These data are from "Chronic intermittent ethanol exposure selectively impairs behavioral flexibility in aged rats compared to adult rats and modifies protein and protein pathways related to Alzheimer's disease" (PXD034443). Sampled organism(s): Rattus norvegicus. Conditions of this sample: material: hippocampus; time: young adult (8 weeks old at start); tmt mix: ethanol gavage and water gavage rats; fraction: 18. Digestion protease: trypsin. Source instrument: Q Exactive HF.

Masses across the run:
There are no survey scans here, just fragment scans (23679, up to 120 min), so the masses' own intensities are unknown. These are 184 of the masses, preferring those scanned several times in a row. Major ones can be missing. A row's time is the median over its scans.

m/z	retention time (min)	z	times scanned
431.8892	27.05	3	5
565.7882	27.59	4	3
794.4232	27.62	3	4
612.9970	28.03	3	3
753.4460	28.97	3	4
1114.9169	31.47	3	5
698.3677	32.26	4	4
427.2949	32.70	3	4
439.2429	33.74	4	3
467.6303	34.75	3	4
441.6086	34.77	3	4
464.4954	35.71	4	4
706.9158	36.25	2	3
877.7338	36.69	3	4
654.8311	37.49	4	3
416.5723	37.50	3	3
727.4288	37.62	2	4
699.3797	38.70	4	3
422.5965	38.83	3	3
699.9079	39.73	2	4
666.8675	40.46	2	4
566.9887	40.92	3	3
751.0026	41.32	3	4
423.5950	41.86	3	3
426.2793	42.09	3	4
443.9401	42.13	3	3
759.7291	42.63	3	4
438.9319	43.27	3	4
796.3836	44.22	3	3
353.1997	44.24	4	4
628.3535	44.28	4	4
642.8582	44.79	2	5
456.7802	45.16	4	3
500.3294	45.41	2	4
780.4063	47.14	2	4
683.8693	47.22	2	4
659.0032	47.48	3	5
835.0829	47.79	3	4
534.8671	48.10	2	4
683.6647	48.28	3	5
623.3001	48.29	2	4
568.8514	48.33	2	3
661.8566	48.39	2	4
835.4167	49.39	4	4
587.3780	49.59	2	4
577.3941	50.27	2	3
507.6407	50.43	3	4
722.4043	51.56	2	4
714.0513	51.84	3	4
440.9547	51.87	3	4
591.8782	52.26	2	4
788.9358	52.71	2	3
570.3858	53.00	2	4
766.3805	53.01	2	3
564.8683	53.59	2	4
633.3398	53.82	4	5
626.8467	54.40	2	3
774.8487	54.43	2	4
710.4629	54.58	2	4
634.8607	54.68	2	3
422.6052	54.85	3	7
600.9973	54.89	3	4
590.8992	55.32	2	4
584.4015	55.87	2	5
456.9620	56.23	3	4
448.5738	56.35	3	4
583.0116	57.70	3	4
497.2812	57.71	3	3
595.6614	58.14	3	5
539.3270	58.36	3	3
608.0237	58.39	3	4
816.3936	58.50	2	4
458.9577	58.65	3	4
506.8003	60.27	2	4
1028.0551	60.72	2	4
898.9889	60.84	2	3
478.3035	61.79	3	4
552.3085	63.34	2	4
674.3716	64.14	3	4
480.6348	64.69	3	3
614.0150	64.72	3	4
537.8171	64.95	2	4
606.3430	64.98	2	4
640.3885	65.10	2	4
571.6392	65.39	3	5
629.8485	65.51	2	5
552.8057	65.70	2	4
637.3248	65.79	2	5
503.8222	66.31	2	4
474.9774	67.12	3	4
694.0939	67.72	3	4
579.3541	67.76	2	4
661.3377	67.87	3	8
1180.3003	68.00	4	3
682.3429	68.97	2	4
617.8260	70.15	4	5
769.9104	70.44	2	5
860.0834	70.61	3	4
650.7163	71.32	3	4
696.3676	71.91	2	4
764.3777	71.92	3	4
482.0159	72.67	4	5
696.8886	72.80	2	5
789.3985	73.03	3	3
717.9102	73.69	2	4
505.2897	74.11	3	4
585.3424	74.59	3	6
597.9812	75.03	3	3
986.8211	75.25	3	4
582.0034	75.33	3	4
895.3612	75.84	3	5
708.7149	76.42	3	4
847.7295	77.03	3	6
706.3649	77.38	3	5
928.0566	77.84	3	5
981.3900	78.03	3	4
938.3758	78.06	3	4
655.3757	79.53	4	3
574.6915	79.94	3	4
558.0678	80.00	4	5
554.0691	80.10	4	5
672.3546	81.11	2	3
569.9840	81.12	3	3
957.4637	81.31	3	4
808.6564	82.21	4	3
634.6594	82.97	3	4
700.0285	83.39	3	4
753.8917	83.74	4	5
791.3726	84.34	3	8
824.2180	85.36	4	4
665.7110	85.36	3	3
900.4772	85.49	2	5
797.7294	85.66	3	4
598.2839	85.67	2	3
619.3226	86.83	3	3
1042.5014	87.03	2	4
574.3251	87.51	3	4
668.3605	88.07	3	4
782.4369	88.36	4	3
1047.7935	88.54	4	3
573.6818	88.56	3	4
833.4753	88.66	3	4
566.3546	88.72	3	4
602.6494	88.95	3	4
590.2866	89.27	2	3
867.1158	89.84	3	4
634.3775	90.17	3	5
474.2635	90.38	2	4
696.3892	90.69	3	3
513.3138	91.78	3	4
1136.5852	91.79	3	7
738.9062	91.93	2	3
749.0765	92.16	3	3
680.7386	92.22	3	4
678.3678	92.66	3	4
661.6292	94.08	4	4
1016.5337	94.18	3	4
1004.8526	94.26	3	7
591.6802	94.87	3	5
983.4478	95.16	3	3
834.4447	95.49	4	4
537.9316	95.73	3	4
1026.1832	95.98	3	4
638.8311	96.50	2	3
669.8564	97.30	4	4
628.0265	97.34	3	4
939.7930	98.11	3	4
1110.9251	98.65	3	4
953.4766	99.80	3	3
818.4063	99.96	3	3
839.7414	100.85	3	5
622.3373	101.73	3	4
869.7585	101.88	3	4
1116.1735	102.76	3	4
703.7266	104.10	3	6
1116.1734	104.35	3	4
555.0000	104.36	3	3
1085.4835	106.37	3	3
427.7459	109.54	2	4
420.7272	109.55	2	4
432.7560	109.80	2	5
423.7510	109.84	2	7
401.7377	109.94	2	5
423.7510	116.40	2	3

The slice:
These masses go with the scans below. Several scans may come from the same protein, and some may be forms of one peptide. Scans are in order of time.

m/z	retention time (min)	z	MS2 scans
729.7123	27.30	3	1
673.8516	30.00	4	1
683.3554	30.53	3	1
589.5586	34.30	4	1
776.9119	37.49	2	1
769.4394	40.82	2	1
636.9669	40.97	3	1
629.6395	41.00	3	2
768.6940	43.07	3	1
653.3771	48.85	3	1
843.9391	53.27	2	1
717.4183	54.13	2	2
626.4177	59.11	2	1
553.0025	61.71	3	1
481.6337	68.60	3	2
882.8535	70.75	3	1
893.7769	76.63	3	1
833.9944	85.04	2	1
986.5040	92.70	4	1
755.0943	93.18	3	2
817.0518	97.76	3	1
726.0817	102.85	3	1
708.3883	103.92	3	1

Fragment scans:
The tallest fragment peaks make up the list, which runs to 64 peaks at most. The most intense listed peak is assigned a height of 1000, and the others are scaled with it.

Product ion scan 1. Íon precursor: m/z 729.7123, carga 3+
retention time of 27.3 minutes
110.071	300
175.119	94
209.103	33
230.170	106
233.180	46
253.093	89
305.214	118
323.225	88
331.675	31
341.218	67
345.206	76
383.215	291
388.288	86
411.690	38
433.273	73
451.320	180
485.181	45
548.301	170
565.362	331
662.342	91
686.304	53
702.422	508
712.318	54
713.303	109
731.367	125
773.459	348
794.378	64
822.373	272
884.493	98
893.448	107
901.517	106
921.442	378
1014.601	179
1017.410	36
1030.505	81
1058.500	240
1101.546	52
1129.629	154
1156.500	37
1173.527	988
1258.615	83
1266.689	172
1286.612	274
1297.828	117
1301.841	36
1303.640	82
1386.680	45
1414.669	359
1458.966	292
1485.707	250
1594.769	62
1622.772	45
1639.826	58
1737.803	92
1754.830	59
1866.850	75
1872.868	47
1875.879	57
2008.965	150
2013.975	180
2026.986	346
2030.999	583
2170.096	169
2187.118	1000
Fragment ions: 110.07 is H immonium, 209.10 is internal AH, 253.09 is internal HD, 305.21 is whole tag, 433.27 is b1, 451.32 is y1, 548.30 is b2, 565.36 is y2, 662.34 is b3, 702.42 is y3, 773.46 is y4, 794.38 is a4, 822.37 is b4, 884.49 is y5-17, 893.45 is a5, 901.52 is y5, 921.44 is b5, 1014.60 is y6, 1030.51 is a6, 1058.50 is b6, 1129.63 is y7, 1156.50 is b7-17, 1173.53 is b7, 1258.62 is a8, 1266.69 is y8, 1286.61 is b8, 1386.68 is a9, 1414.67 is b9, 1485.71 is b10, 1594.77 is a11, 1622.77 is b11, 1639.83 is y11, 2187.12 is prec
Proposed peptides:
- (tmtpro)-QDNC(cam)VHDLQAHNK(tmtpro)	0.99

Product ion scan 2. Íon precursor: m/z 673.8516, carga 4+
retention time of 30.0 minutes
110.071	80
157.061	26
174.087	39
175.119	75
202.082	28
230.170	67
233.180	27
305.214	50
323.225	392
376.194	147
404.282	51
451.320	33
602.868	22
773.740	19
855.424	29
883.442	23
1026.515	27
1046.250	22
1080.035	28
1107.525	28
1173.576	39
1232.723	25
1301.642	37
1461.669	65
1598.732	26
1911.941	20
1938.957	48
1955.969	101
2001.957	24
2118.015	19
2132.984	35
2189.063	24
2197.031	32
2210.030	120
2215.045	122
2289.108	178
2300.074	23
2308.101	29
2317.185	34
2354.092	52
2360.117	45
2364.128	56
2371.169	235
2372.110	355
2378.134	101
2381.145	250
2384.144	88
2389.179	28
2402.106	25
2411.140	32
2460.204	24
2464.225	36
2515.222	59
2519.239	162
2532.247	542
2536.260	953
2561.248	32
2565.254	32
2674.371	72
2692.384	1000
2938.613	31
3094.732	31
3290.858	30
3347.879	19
Fragment ions: no assignments
Proposed peptides: unknown

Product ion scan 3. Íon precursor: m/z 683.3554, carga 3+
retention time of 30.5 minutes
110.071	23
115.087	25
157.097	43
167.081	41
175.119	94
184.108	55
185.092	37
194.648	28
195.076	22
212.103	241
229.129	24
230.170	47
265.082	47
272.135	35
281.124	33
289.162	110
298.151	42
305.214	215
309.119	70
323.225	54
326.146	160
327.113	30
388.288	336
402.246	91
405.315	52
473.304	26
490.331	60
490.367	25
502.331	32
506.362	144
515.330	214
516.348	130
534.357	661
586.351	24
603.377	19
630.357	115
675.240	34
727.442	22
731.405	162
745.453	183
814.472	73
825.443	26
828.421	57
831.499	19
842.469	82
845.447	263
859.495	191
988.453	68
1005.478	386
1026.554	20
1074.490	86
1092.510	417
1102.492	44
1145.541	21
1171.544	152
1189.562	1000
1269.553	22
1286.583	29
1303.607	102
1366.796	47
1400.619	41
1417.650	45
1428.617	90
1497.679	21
Fragment ions: 157.10 is internal PS-28, 167.08 is internal PS-18, 175.12 is y1, 184.11 is internal PN-28, 185.09 is internal PS, 212.10 is internal PN, 272.14 is y2-17, 289.16 is y2, 305.21 is whole tag, 326.15 is internal PNN, 402.25 is y3, 405.32 is a1, 506.36 is a2, 515.33 is y4, 516.35 is b2-18, 534.36 is b2, 630.36 is y5, 675.24 is internal PSC(cam)NTD, 727.44 is b4-18, 731.41 is y6, 745.45 is b4, 828.42 is y7-17, 831.50 is a5, 842.47 is b5-17, 845.45 is y7, 859.50 is b5, 988.45 is y8-17, 1005.48 is y8, 1026.55 is b7-17, 1074.49 is y9-18, 1092.51 is y9, 1171.54 is y10-18, 1189.56 is y10, 1286.58 is y11-17, 1303.61 is y11, 1400.62 is y12-17, 1417.65 is y12, 1497.68 is y13-17
Proposed peptides:
- (tmtpro)-KTPNNPSC(cam)NTDLINR	0.85
- K(tmtpro)TPNNPSC(cam)NTDLINR	0.10

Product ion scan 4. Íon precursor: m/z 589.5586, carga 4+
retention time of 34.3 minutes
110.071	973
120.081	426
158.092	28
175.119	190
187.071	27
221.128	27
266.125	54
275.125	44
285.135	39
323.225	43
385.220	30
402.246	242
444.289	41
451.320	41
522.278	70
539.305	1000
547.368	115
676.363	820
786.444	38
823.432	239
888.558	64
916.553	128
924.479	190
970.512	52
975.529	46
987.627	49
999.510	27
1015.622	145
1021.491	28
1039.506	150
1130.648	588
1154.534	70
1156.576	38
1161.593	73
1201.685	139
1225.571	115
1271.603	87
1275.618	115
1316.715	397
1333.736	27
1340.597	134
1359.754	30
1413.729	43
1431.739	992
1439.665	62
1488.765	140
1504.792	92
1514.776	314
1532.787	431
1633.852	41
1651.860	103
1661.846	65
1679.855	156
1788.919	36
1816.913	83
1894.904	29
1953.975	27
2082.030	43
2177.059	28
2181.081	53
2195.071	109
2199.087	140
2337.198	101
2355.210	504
Fragment ions: 110.07 is H immonium, 120.08 is F immonium, 158.09 is y1-17, 175.12 is y1, 187.07 is internal DA, 266.13 is internal HQ, 275.13 is internal HH, 285.14 is internal FH, 385.22 is y3-17, 402.25 is y3, 522.28 is y4-17, 539.31 is y4, 676.36 is y5, 786.44 is b5-17, 823.43 is y6, 888.56 is a6, 916.55 is b6, 924.48 is y7, 987.63 is a7, 1015.62 is b7, 1021.49 is y8-18, 1039.51 is y8, 1130.65 is b8, 1154.53 is y9, 1201.69 is b9, 1225.57 is y10, 1316.72 is b10, 1340.60 is y11, 1413.73 is b11-18, 1431.74 is b11, 1439.67 is y12, 1504.79 is a12, 1514.78 is b12-18, 1532.79 is b12, 1651.86 is a13, 1661.85 is b13-18, 1679.86 is b13, 1788.92 is a14, 1816.91 is b14, 1894.90 is y17, 1953.98 is b15, 2082.03 is b16, 2181.08 is b17, 2355.21 is prec
Proposed peptides:
- (tmtpro)-RPGTSLVDADDTFHHQVR	0.99

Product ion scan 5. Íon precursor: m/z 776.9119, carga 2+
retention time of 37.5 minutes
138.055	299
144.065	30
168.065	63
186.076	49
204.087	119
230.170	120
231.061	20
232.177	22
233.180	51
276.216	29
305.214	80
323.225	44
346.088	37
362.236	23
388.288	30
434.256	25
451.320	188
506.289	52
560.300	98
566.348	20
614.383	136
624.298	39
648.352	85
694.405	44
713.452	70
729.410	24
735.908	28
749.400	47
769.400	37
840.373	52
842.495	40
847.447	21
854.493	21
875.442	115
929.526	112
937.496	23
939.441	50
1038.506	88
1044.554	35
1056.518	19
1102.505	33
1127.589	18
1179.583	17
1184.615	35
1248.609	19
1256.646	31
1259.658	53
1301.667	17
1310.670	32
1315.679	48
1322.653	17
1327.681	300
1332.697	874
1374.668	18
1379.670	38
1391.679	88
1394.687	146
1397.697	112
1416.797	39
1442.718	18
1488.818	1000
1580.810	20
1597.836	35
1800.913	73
Fragment ions: 305.21 is whole tag, 362.24 is b1, 451.32 is y1, 560.30 is b3-64, 614.38 is y2, 624.30 is b3, 713.45 is y3, 840.37 is b5, 842.50 is y4, 875.44 is b6-64, 929.53 is y5, 939.44 is b6, 1038.51 is b7-64, 1044.55 is y6, 1102.51 is b7, 1127.59 is y7-64
Proposed peptides:
- (tmtpro)-GM(ox)DSEVYK(tmtpro)	0.90

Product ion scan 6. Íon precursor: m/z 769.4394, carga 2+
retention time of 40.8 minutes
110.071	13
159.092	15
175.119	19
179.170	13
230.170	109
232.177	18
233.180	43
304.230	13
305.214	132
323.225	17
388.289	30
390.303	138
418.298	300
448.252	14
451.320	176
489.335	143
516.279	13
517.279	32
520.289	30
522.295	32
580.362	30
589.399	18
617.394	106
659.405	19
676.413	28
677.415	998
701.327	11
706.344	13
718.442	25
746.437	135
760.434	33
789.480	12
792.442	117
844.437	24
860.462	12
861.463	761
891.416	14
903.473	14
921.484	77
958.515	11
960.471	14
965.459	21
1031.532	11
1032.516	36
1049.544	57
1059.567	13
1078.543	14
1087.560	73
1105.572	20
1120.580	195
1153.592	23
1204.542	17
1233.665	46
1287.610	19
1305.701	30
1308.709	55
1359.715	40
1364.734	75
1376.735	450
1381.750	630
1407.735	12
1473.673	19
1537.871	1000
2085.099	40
Fragment ions: 305.21 is whole tag, 390.30 is a1, 418.30 is b1, 451.32 is y1, 489.34 is b2, 580.36 is y2, 589.40 is a3, 617.39 is b3, 659.41 is y3-18, 677.42 is y3, 718.44 is a4, 746.44 is b4, 760.43 is prec-18^2+, 792.44 is y4, 844.44 is b5-17, 861.46 is b5, 903.47 is y5-18, 921.48 is y5, 958.52 is b6, 1031.53 is y6-18, 1032.52 is y6-17, 1049.54 is y6, 1059.57 is a7, 1087.56 is b7, 1120.58 is y7, 1537.87 is prec
Proposed peptides:
- (tmtpro)-IAQEDPEK(tmtpro)	0.99

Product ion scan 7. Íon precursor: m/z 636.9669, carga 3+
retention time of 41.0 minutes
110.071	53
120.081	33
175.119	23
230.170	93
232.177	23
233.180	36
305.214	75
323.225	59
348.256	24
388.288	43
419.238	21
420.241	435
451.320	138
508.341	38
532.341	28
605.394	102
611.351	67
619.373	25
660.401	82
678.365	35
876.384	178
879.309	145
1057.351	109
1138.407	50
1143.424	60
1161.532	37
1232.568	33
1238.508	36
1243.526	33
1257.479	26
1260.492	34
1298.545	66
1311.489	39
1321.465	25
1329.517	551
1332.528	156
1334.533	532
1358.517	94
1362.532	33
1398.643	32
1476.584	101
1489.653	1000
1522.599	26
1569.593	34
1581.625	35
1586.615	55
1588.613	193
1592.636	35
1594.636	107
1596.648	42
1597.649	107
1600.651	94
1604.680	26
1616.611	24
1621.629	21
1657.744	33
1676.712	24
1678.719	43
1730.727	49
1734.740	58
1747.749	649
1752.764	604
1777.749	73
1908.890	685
Fragment ions: 305.21 is whole tag, 420.24 is b1, 451.32 is y1, 611.35 is y2, 1161.53 is b8, 1232.57 is y8, 1298.55 is b9, 1489.65 is y10, 1908.89 is prec
Proposed peptides:
- (tmtpro)-DPC(cam)AGPVC(cam)DC(cam)K(tmtpro) with a sodium ion in place of a proton (+21.982 Da); the site is not settled	0.90

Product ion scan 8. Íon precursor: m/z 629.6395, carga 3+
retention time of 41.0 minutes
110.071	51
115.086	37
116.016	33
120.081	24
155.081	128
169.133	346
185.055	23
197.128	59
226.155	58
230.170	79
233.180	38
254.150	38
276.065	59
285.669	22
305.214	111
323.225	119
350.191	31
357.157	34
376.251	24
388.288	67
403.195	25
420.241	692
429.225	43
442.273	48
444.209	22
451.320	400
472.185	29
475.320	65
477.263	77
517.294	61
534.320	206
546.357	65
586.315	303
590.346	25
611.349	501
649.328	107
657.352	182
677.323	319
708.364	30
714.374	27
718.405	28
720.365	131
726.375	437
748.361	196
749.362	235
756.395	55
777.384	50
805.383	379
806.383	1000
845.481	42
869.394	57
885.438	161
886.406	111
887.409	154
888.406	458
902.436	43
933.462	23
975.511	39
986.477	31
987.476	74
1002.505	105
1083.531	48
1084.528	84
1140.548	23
Relative to scan 7, this peptide measures about 21.98 Da lighter. The peaks in common include scan 7's b1, y1 and y2.
Fragment ions: 254.15 is internal GPV, 305.21 is whole tag, 357.16 is internal PVC(cam), 420.24 is b1, 451.32 is y1, 472.19 is internal PVC(cam)D, 517.29 is b2, 611.35 is y2, 649.33 is a3, 677.32 is b3, 708.36 is y3-18, 720.37 is a4, 726.38 is y3, 748.36 is b4, 777.38 is a5, 805.38 is b5, 886.41 is y4, 902.44 is b6
Proposed peptides:
- (tmtpro)-DPC(cam)AGPVC(cam)DC(cam)K(tmtpro)	0.99

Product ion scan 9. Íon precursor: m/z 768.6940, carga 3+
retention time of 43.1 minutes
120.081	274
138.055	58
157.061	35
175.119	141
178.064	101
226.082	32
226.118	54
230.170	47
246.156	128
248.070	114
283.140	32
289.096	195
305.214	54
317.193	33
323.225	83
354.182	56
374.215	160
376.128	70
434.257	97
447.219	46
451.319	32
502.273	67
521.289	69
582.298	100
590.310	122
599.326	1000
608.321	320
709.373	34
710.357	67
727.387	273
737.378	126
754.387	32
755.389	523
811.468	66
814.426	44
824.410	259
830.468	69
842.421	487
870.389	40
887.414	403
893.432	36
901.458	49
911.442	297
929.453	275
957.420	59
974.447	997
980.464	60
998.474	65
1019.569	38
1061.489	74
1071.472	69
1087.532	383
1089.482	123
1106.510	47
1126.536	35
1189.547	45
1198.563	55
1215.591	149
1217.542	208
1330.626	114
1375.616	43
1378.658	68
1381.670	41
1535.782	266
Fragment ions: 120.08 is F immonium, 175.12 is y1, 226.12 is internal QP, 246.16 is y2, 248.07 is internal SC(cam), 283.14 is internal PQG, 289.10 is internal C(cam)Q, 305.21 is whole tag, 317.19 is y3, 374.22 is y4, 376.13 is internal SC(cam)Q, 434.26 is b1, 502.27 is y5, 521.29 is b2, 582.30 is y6-17, 590.31 is b3-18, 599.33 is y6, 608.32 is b3, 710.36 is y7-17, 727.39 is y7, 737.38 is b4-18, 755.39 is b4, 814.43 is a5, 824.41 is b5-18, 842.42 is b5, 870.39 is y8-17, 887.41 is y8, 901.46 is a6, 911.44 is b6-18, 929.45 is b6, 957.42 is y9-17, 974.45 is y9, 1061.49 is a7, 1071.47 is b7-18, 1087.53 is y10, 1089.48 is b7, 1189.55 is a8, 1198.56 is y11-17, 1215.59 is y11, 1217.54 is b8, 1330.63 is b9, 1375.62 is y12
Proposed peptides:
- (tmtpro)-ESSFSSC(cam)QLSC(cam)QPQGAAR	0.99

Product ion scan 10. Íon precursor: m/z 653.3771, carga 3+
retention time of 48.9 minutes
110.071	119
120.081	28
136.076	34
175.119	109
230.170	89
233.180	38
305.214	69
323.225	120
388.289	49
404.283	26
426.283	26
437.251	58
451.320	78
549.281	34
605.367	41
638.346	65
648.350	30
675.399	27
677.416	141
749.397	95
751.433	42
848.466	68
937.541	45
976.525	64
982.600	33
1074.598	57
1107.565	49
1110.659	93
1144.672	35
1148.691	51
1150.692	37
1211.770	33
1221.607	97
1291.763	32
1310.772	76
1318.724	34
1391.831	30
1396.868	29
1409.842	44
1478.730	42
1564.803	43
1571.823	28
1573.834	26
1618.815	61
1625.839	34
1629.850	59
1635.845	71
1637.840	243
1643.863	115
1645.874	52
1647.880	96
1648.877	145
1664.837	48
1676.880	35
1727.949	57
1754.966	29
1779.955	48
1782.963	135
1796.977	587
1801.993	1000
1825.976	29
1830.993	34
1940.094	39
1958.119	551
Fragment ions: 175.12 is y1, 305.21 is whole tag, 426.28 is b2^2+, 549.28 is y4, 605.37 is b5^2+, 648.35 is y5, 749.40 is y6, 848.47 is y7, 976.53 is y8, 982.60 is b3, 1107.57 is y9, 1110.66 is b4, 1221.61 is y10, 1310.77 is b6, 1391.83 is b7-18, 1409.84 is b7, 1958.12 is prec
Proposed peptides:
- (tmtpro)-K(tmtpro)NMQVTVLTC(cam)R	0.99

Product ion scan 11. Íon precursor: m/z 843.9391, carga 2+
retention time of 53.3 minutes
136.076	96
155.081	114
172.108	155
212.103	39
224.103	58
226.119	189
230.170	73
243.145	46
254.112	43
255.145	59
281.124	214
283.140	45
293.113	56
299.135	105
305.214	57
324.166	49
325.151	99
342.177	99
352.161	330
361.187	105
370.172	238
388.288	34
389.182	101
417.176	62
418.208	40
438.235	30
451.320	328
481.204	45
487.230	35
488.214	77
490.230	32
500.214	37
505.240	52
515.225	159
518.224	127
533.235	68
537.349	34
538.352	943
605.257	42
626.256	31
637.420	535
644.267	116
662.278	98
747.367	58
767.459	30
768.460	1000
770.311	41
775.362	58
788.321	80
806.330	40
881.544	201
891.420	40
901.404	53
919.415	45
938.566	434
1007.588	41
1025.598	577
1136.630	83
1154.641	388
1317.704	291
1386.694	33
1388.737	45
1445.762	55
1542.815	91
Fragment ions: 136.08 is Y immonium, 155.08 is internal GP, 212.10 is internal GPG, 224.10 is b3-18, 226.12 is internal PGA, 281.12 is b4-18, 283.14 is internal GPGA, 293.11 is internal YE, 299.14 is b4, 305.21 is whole tag, 342.18 is a5, 352.16 is b5-18, 370.17 is b5, 389.18 is internal PGAY, 451.32 is y1, 505.24 is a6, 515.23 is b6-18, 518.22 is internal PGAYE, 533.24 is b6, 538.35 is y2, 605.26 is internal PGAYES, 637.42 is y3, 644.27 is b7-18, 662.28 is b7, 768.46 is y4, 788.32 is b9-18, 806.33 is b9, 881.54 is y5, 891.42 is a10, 901.40 is b10-18, 919.42 is b10, 938.57 is y6, 1007.59 is y7-18, 1025.60 is y7, 1136.63 is y8-18, 1154.64 is y8, 1317.70 is y9, 1388.74 is y10, 1445.76 is y11, 1542.82 is y12
Proposed peptides:
- SGPGAYESGIMVSK(tmtpro)	0.99

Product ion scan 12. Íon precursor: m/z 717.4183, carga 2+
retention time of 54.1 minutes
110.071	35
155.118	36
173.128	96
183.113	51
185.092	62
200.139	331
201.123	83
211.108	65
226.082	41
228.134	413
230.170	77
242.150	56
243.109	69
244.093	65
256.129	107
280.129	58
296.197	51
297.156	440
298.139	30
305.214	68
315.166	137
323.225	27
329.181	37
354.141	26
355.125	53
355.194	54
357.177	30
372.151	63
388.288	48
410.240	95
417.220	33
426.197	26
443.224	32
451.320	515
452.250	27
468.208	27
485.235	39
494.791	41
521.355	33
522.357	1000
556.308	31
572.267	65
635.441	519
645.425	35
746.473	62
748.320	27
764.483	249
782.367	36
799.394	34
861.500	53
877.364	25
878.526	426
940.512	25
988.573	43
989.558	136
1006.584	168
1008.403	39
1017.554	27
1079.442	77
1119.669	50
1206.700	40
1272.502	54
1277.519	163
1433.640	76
Fragment ions: 173.13 is internal LS-28, 183.11 is internal LS-18, 200.14 is a2, 201.12 is internal LS, 211.11 is b2-17, 226.08 is internal NE-18, 228.13 is b2, 242.15 is internal LQ, 243.11 is internal QN, 244.09 is internal NE, 297.16 is b3-18, 298.14 is b3-17, 305.21 is whole tag, 315.17 is b3, 329.18 is internal SLQ, 354.14 is internal QNE-18, 357.18 is internal NEI, 372.15 is internal QNE, 410.24 is b4-18, 443.22 is internal SLQN, 451.32 is y1, 485.24 is internal LQNE, 494.79 is y6-18^2+, 522.36 is y2, 556.31 is b5, 635.44 is y3, 746.47 is y4-18, 764.48 is y4, 782.37 is b7-17, 799.39 is b7, 861.50 is y5-17, 878.53 is y5, 988.57 is y6-18, 989.56 is y6-17, 1006.58 is y6, 1119.67 is y7, 1206.70 is y8
Proposed peptides:
- NLSLQNEIAK(tmtpro)	0.99

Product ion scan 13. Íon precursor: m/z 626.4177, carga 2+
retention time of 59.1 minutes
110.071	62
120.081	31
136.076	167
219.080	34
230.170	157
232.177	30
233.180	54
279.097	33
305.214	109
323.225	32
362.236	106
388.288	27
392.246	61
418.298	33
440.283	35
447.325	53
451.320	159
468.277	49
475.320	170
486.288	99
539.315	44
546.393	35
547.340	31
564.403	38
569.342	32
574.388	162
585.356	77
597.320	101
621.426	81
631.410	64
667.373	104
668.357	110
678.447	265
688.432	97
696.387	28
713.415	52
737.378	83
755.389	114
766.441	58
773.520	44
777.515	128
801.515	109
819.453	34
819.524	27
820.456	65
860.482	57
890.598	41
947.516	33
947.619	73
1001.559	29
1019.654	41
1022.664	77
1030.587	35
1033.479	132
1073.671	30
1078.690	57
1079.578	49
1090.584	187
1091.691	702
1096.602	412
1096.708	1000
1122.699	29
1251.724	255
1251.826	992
Fragment ions: 305.21 is whole tag, 362.24 is b1, 447.33 is a2, 451.32 is y1, 475.32 is b2, 546.39 is a3, 564.40 is y2, 574.39 is b3, 621.43 is y3, 631.41 is b4, 678.45 is y4, 688.43 is b5, 773.52 is a6, 777.52 is y5, 801.52 is b6, 890.60 is y6, 1251.83 is prec
Proposed peptides:
- (tmtpro)-GLVGGLK(tmtpro)	0.99

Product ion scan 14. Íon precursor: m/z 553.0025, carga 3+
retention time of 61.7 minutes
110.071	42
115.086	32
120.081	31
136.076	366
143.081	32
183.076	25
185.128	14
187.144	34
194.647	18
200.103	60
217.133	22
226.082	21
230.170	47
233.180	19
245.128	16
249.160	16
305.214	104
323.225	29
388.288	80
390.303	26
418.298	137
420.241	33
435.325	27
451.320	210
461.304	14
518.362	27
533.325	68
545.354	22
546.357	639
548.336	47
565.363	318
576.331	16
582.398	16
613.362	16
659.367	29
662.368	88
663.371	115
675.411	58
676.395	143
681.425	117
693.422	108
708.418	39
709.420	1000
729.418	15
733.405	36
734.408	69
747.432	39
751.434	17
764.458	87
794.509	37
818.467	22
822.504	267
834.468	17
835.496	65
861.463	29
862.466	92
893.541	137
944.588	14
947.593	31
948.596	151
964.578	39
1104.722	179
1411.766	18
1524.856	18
Fragment ions: 115.09 is internal AA-28, 136.08 is Y immonium, 143.08 is internal AA, 185.13 is internal LA, 200.10 is internal AQ, 305.21 is whole tag, 390.30 is a1, 418.30 is b1, 451.32 is y1, 518.36 is a2, 546.36 is b2, 548.34 is y2-17, 565.36 is y2, 675.41 is y3-18, 676.40 is y3-17, 681.43 is a3, 693.42 is y3, 709.42 is b3, 747.43 is y4-17, 764.46 is y4, 794.51 is a4, 818.47 is y5-17, 822.50 is b4, 835.50 is y5, 893.54 is b5, 964.58 is b6
Proposed peptides:
- (tmtpro)-LQYLAAQNK(tmtpro)	0.99

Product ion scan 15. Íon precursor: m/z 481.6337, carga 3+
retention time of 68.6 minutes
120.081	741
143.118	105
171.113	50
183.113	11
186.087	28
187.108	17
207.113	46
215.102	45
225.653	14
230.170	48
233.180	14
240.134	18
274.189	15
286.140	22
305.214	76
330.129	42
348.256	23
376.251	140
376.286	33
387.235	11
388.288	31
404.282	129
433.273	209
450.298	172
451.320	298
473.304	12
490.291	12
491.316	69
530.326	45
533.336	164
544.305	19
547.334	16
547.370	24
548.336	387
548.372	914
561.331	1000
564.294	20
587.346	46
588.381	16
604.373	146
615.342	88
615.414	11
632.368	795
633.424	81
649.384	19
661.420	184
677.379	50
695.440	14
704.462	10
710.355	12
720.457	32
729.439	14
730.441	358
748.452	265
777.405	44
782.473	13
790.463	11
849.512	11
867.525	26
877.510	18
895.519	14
Fragment ions: 120.08 is F immonium, 143.12 is internal GI-28, 171.11 is internal GI, 305.21 is whole tag, 376.29 is a1, 404.28 is b1, 451.32 is y1, 473.30 is b2-18, 491.32 is b2, 530.33 is b3-18, 548.34 is b3, 548.37 is y2, 633.42 is a4, 661.42 is b4, 695.44 is y3, 720.46 is a5, 730.44 is b5-18, 748.45 is b5, 782.47 is y4, 867.53 is a6, 877.51 is b6-18, 895.52 is b6
Proposed peptides:
- (tmtpro)-VSGISFPK(tmtpro)	0.99

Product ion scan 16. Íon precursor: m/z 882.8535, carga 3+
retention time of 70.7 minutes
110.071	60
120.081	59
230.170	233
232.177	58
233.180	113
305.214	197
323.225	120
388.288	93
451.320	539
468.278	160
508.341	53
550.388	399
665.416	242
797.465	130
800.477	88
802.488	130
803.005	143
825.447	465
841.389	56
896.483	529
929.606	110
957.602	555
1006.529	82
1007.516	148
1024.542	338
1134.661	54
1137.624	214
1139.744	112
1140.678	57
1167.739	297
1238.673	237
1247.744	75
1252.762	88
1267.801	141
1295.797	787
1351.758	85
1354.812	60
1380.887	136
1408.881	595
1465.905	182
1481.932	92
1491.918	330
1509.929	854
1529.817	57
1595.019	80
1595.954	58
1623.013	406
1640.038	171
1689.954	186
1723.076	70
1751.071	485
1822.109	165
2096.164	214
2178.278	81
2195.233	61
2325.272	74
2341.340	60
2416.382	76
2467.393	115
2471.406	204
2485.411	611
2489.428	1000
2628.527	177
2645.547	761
Fragment ions: 305.21 is whole tag, 451.32 is y1, 468.28 is b1, 550.39 is y2, 665.42 is y3, 803.01 is b9-18^2+, 825.45 is y4, 896.48 is y5, 929.61 is a3, 957.60 is b3, 1006.53 is y6-18, 1007.52 is y6-17, 1024.54 is y6, 1137.62 is y7, 1139.74 is a5, 1167.74 is b5, 1238.67 is y8, 1267.80 is a6, 1295.80 is b6, 1351.76 is y9, 1380.89 is a7, 1408.88 is b7, 1481.93 is a8, 1491.92 is b8-18, 1509.93 is b8, 1595.02 is a9, 1623.01 is b9, 1689.95 is y12, 1723.08 is a10, 1751.07 is b10, 1822.11 is b11
Proposed peptides:
- (tmtpro)-YGK(tmtpro)PLQLTLQAC(cam)DVK(tmtpro)	0.99

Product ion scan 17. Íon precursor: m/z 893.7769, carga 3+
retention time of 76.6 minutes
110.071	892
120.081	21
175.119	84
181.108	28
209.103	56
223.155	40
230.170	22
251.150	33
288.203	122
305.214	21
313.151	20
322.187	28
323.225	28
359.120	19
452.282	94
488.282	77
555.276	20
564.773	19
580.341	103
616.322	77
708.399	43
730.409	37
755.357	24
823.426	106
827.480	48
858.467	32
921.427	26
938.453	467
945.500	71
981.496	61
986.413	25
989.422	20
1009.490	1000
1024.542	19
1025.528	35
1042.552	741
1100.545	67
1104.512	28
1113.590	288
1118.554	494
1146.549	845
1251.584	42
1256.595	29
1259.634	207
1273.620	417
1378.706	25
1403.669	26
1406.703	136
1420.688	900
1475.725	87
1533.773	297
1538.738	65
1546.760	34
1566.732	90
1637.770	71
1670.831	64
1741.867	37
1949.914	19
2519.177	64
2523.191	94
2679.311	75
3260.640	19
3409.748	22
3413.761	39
Fragment ions: 110.07 is H immonium, 120.08 is F immonium, 175.12 is y1, 181.11 is internal AH-28, 209.10 is internal AH, 223.16 is internal HI-28, 251.15 is internal HI, 288.20 is y2, 305.21 is whole tag, 313.15 is internal PSQ, 322.19 is internal AHI, 359.12 is internal QDD, 452.28 is b1, 488.28 is y4, 555.28 is internal PSQLE, 564.77 is b7-18^2+, 580.34 is b2, 708.40 is b3, 730.41 is y6, 823.43 is b4, 858.47 is y7, 921.43 is b5-17, 938.45 is b5, 945.50 is y8, 981.50 is a6, 1009.49 is b6, 1024.54 is y9-18, 1025.53 is y9-17, 1042.55 is y9, 1113.59 is y10, 1118.55 is a7, 1146.55 is b7, 1256.60 is y11-17, 1259.63 is b8, 1273.62 is y11, 1378.71 is a9, 1403.67 is y12-17, 1406.70 is b9, 1420.69 is y12, 1533.77 is y13, 1538.74 is a10, 1566.73 is b10, 1637.77 is b11, 1670.83 is y14, 1741.87 is y15, 1949.91 is b14, 2679.31 is prec
Proposed peptides:
- (tmtpro)-FQQDDAHIFC(cam)APSQLEAEIR	0.99

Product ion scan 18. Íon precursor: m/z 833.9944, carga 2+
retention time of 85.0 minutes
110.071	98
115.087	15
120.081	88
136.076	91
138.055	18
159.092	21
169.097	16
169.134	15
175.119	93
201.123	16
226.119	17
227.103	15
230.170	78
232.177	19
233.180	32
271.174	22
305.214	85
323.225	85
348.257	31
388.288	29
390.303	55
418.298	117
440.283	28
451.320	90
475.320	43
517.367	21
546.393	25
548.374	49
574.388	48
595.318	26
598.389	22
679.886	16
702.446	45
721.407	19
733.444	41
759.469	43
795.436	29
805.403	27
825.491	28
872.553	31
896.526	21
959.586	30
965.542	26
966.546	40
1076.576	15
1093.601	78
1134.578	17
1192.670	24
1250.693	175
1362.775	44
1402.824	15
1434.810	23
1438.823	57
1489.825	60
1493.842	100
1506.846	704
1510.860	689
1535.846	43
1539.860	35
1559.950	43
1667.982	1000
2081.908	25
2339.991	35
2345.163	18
Fragment ions: 136.08 is Y immonium, 175.12 is y1, 271.17 is y2-17, 305.21 is whole tag, 390.30 is a1, 418.30 is b1, 475.32 is b2, 546.39 is a3, 574.39 is b3, 595.32 is y5, 702.45 is b4, 759.47 is b5, 795.44 is y7, 872.55 is b6, 959.59 is b7, 965.54 is y9, 1076.58 is y10-17, 1093.60 is y10, 1192.67 is y11
Proposed peptides:
- (tmtpro)-LGVQGLSISGYLR	0.99

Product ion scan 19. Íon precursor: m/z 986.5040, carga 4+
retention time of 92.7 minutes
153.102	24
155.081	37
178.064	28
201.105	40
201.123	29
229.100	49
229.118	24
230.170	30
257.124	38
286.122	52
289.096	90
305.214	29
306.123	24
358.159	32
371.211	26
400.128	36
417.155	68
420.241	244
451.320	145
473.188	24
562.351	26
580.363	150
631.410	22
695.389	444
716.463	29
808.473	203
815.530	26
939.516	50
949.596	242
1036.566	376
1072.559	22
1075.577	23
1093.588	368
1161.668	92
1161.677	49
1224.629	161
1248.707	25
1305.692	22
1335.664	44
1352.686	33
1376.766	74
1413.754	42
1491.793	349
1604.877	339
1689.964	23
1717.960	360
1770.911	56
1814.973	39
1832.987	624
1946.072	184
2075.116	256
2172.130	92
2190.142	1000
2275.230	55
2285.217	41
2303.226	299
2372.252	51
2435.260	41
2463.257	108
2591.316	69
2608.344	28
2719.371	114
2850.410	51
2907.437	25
Fragment ions: 155.08 is internal GP, 201.11 is internal PM-28, 201.12 is internal DL-28, 229.10 is internal PM, 229.12 is internal DL, 257.12 is internal QQ, 286.12 is internal MGP, 289.10 is internal C(cam)Q, 305.21 is whole tag, 358.16 is internal DLE, 417.16 is internal C(cam)QQ, 420.24 is b1, 451.32 is y1, 473.19 is internal DLED, 562.35 is y2-18, 580.36 is y2, 695.39 is y3, 808.47 is y4, 939.52 is y5, 949.60 is b3, 1036.57 is y6, 1075.58 is y7-18, 1093.59 is y7, 1161.68 is b5, 1224.63 is y8, 1248.71 is b6, 1335.66 is y9-17, 1352.69 is y9, 1376.77 is b7, 1491.79 is b8, 1604.88 is b9, 1689.96 is a10, 1717.96 is b10, 1814.97 is b11-18, 1832.99 is b11, 1946.07 is b12, 2075.12 is b13, 2172.13 is b14-18, 2190.14 is b14, 2275.23 is a15, 2285.22 is b15-18, 2303.23 is b15, 2435.26 is a16, 2463.26 is b16, 2591.32 is b17, 2719.37 is b18, 2850.41 is b19, 2907.44 is b20
Proposed peptides:
- (tmtpro)-DPK(tmtpro)PDSQDLLDLEDIC(cam)QQMGPMIDEK(tmtpro)	0.99

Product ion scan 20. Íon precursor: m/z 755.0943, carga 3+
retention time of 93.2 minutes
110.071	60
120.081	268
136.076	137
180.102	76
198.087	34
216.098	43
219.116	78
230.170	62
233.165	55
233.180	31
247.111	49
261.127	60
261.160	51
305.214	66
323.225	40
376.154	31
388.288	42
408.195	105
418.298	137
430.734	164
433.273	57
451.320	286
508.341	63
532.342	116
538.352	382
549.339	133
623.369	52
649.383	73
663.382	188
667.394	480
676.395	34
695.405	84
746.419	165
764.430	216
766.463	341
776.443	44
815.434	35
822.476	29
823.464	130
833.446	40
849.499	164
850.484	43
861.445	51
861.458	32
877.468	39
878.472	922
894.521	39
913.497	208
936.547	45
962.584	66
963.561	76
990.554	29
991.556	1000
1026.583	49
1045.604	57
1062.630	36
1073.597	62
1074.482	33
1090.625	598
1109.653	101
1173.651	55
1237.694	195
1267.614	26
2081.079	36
Fragment ions: 120.08 is F immonium, 198.09 is internal NT-18, 216.10 is internal NT, 219.12 is internal M(ox)V-28, 233.17 is internal FI-28, 247.11 is internal M(ox)V, 261.13 is internal IM(ox), 261.16 is internal FI, 305.21 is whole tag, 376.15 is internal M(ox)VE, 408.20 is internal FIM(ox), 418.30 is b1, 451.32 is y1, 538.35 is y2, 549.34 is b2, 649.38 is y3-18, 663.38 is b3, 667.39 is y3, 746.42 is b4-18, 764.43 is b4, 766.46 is y4, 849.50 is y5-64, 861.45 is b5-17, 878.47 is b5, 913.50 is y5, 962.58 is y6-64, 963.56 is a6, 991.56 is b6, 1026.58 is y6, 1062.63 is a7, 1073.60 is b7-17, 1090.63 is b7, 1109.65 is y7-64, 1173.65 is y7, 1237.69 is b8
Proposed peptides:
- (tmtpro)-LMNTNLVFIM(ox)VESK(tmtpro)	0.99

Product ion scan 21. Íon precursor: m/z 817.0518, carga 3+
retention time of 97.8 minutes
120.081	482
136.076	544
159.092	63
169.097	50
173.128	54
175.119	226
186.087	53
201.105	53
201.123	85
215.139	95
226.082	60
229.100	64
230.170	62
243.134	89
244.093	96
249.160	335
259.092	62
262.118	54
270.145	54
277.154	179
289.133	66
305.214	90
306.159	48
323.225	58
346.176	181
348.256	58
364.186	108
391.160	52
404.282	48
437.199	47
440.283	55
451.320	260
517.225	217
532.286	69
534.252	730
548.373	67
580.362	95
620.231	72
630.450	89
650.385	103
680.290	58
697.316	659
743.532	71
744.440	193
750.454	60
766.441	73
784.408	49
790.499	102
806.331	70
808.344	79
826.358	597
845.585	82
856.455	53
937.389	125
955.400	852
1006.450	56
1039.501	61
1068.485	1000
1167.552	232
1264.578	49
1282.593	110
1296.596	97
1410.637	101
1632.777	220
Fragment ions: 120.08 is F immonium, 136.08 is Y immonium, 173.13 is internal SL-28, 175.12 is y1, 201.11 is internal PM-28, 201.12 is internal SL, 215.14 is internal LE-28, 226.08 is internal NE-18, 229.10 is internal PM, 243.13 is internal LE, 244.09 is internal NE, 249.16 is a2, 259.09 is internal EE, 262.12 is internal NF, 277.15 is b2, 289.13 is y2-17, 306.16 is y2, 346.18 is b3-18, 364.19 is b3, 391.16 is internal FNE, 437.20 is y3, 517.23 is y4-17, 534.25 is y4, 680.29 is y5-17, 697.32 is y5, 808.34 is y6-18, 826.36 is y6, 937.39 is y7-18, 955.40 is y7, 1039.50 is b9, 1068.49 is y8, 1167.55 is y9, 1264.58 is b11-18, 1282.59 is b11, 1296.60 is y10, 1410.64 is y11
Proposed peptides:
- LYSLSVDNFNEVLEEYPMMR	0.99

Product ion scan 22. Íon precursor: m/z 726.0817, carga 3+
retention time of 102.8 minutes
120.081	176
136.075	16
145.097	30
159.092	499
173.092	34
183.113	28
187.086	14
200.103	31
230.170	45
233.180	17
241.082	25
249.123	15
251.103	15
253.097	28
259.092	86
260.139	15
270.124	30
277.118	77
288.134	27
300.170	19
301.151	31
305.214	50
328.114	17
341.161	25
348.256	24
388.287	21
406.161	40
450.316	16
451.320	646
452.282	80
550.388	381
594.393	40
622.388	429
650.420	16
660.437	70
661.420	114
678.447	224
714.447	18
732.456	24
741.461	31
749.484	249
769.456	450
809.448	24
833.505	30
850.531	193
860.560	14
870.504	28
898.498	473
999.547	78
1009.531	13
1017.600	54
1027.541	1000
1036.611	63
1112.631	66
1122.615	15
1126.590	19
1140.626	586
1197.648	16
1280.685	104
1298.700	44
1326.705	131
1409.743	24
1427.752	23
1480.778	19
Fragment ions: 120.08 is F immonium, 145.10 is internal TA-28, 159.09 is W immonium, 173.09 is internal TA, 200.10 is internal AQ, 241.08 is internal EE-18, 249.12 is internal FE-28, 259.09 is internal EE, 260.14 is internal WT-28, 270.12 is internal WT-18, 277.12 is internal FE, 288.13 is internal WT, 300.17 is internal LW, 301.15 is internal TAQ, 305.21 is whole tag, 406.16 is internal FEE, 451.32 is y1, 452.28 is b1, 550.39 is y2, 594.39 is a3, 622.39 is b3, 660.44 is y3-18, 661.42 is y3-17, 678.45 is y3, 732.46 is y4-17, 741.46 is a4, 749.48 is y4, 769.46 is b4, 833.51 is y5-17, 850.53 is y5, 870.50 is a5, 898.50 is b5, 999.55 is a6, 1009.53 is b6-18, 1027.54 is b6, 1036.61 is y6, 1112.63 is a7, 1122.62 is b7-18, 1140.63 is b7, 1326.71 is b8, 1409.74 is b9-18, 1427.75 is b9, 1480.78 is b10-18
Proposed peptides:
- (tmtpro)-FGLFEELWTAQVK(tmtpro)	0.99

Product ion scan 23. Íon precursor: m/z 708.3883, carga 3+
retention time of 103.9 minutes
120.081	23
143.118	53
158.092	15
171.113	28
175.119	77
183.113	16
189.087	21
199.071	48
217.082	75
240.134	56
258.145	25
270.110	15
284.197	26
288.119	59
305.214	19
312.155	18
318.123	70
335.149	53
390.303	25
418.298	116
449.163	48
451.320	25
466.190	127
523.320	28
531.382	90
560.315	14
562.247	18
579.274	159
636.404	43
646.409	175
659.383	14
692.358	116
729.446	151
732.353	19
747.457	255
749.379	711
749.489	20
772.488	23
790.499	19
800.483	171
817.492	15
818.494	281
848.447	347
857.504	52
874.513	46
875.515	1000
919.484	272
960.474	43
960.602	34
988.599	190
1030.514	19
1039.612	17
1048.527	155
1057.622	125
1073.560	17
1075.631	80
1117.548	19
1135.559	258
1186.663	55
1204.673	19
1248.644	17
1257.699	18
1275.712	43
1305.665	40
Fragment ions: 143.12 is internal GL-28, 158.09 is y1-17, 171.11 is internal GL, 175.12 is y1, 189.09 is internal DT-28, 199.07 is internal DT-18, 217.08 is internal DT, 240.13 is internal GLS-18, 258.15 is internal GLS, 270.11 is internal DTA-18, 284.20 is internal GLL, 288.12 is internal DTA, 305.21 is whole tag, 318.12 is y2-17, 335.15 is y2, 390.30 is a1, 418.30 is b1, 449.16 is y3-17, 466.19 is y3, 531.38 is b2, 562.25 is y4-17, 579.27 is y4, 646.41 is b3, 692.36 is y5, 729.45 is b4-18, 732.35 is y6-17, 747.46 is b4, 749.38 is y6, 790.50 is a5, 800.48 is b5-18, 818.49 is b5, 848.45 is y7, 857.50 is b6-18, 875.52 is b6, 919.48 is y8, 960.60 is a7, 988.60 is b7, 1030.51 is y9-18, 1048.53 is y9, 1057.62 is b8-18, 1075.63 is b8, 1117.55 is y10-18, 1135.56 is y10, 1186.66 is b9-18, 1204.67 is b9, 1248.64 is y11, 1257.70 is b10-18, 1275.71 is b10, 1305.67 is y12
Proposed peptides:
- (tmtpro)-IIDTAGLSEAVGLLMC(cam)R	0.99

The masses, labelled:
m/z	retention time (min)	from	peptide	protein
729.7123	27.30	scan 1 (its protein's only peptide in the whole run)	(tmtpro)-QDNC(cam)VHDLQAHNK(tmtpro)	Tbl1xr1 (rests on one peptide)
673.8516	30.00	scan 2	unassigned	-
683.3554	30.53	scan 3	(tmtpro)-KTPNNPSC(cam)NTDLINR (site uncertain)	Cacna2d1
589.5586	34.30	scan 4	(tmtpro)-RPGTSLVDADDTFHHQVR	Emd
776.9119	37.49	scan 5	(tmtpro)-GM(ox)DSEVYK(tmtpro)	Hcn1
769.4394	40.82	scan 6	(tmtpro)-IAQEDPEK(tmtpro)	Zzef1
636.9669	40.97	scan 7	(tmtpro)-DPC(cam)AGPVC(cam)DC(cam)K(tmtpro), carrying a sodium ion in place of a proton (+21.982 Da) at an undetermined site	Cacna2d1
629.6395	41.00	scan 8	(tmtpro)-DPC(cam)AGPVC(cam)DC(cam)K(tmtpro)	Cacna2d1
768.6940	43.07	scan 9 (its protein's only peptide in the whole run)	(tmtpro)-ESSFSSC(cam)QLSC(cam)QPQGAAR	Mrtfa (rests on one peptide)
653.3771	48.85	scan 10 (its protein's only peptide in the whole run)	(tmtpro)-K(tmtpro)NMQVTVLTC(cam)R	Psmg1 (rests on one peptide)
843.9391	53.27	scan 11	SGPGAYESGIMVSK(tmtpro)	Cacna2d1
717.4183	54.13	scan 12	NLSLQNEIAK(tmtpro)	Pkp2 (or a close relative)
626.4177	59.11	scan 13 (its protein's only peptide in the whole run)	(tmtpro)-GLVGGLK(tmtpro)	Plcxd2 (rests on one peptide)
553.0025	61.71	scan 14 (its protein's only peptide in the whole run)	(tmtpro)-LQYLAAQNK(tmtpro)	Evi5l (rests on one peptide)
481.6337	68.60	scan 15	(tmtpro)-VSGISFPK(tmtpro)	Tars2
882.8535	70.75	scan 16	(tmtpro)-YGK(tmtpro)PLQLTLQAC(cam)DVK(tmtpro)	Zzef1
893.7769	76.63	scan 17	(tmtpro)-FQQDDAHIFC(cam)APSQLEAEIR	Tars2
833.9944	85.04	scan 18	(tmtpro)-LGVQGLSISGYLR	Zzef1
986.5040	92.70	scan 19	(tmtpro)-DPK(tmtpro)PDSQDLLDLEDIC(cam)QQMGPMIDEK(tmtpro)	Stam2
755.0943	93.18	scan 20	(tmtpro)-LMNTNLVFIM(ox)VESK(tmtpro)	Cacna2d1
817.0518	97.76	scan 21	LYSLSVDNFNEVLEEYPMMR	Hcn1 (or a close relative)
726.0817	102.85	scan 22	(tmtpro)-FGLFEELWTAQVK(tmtpro)	Tars2
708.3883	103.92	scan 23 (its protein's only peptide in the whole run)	(tmtpro)-IIDTAGLSEAVGLLMC(cam)R	Trim32 (rests on one peptide)

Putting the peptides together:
- Scans 3, 7, 8, 11 and 20: 4 peptides of Voltage-dependent calcium channel subunit alpha-2/delta-1 (Cacna2d1, P54290). These scans cover residues 678-692, 771-784, 820-830 and 996-1009 of its 1091 residues.
- Scans 5 and 21: 2 peptides of Potassium/sodium hyperpolarization-activated cyclic nucleotide-gated channel 1 (Hcn1, Q9JKB0). These scans cover residues 231-238 and 550-569 of its 902 residues. 1 of the peptides could also come from a close relative.
- Scans 6, 16 and 18: 3 peptides of Zinc finger ZZ-type and EF-hand domain containing 1 (Zzef1, D3ZG78). These scans cover residues 524-538, 692-704 and 1753-1760 of its 2965 residues.
- Scans 15, 17 and 22: 3 peptides of Threonine--tRNA ligase, mitochondrial (Tars2, Q68FW7). These scans cover residues 41-53, 281-288 and 459-478 of its 723 residues.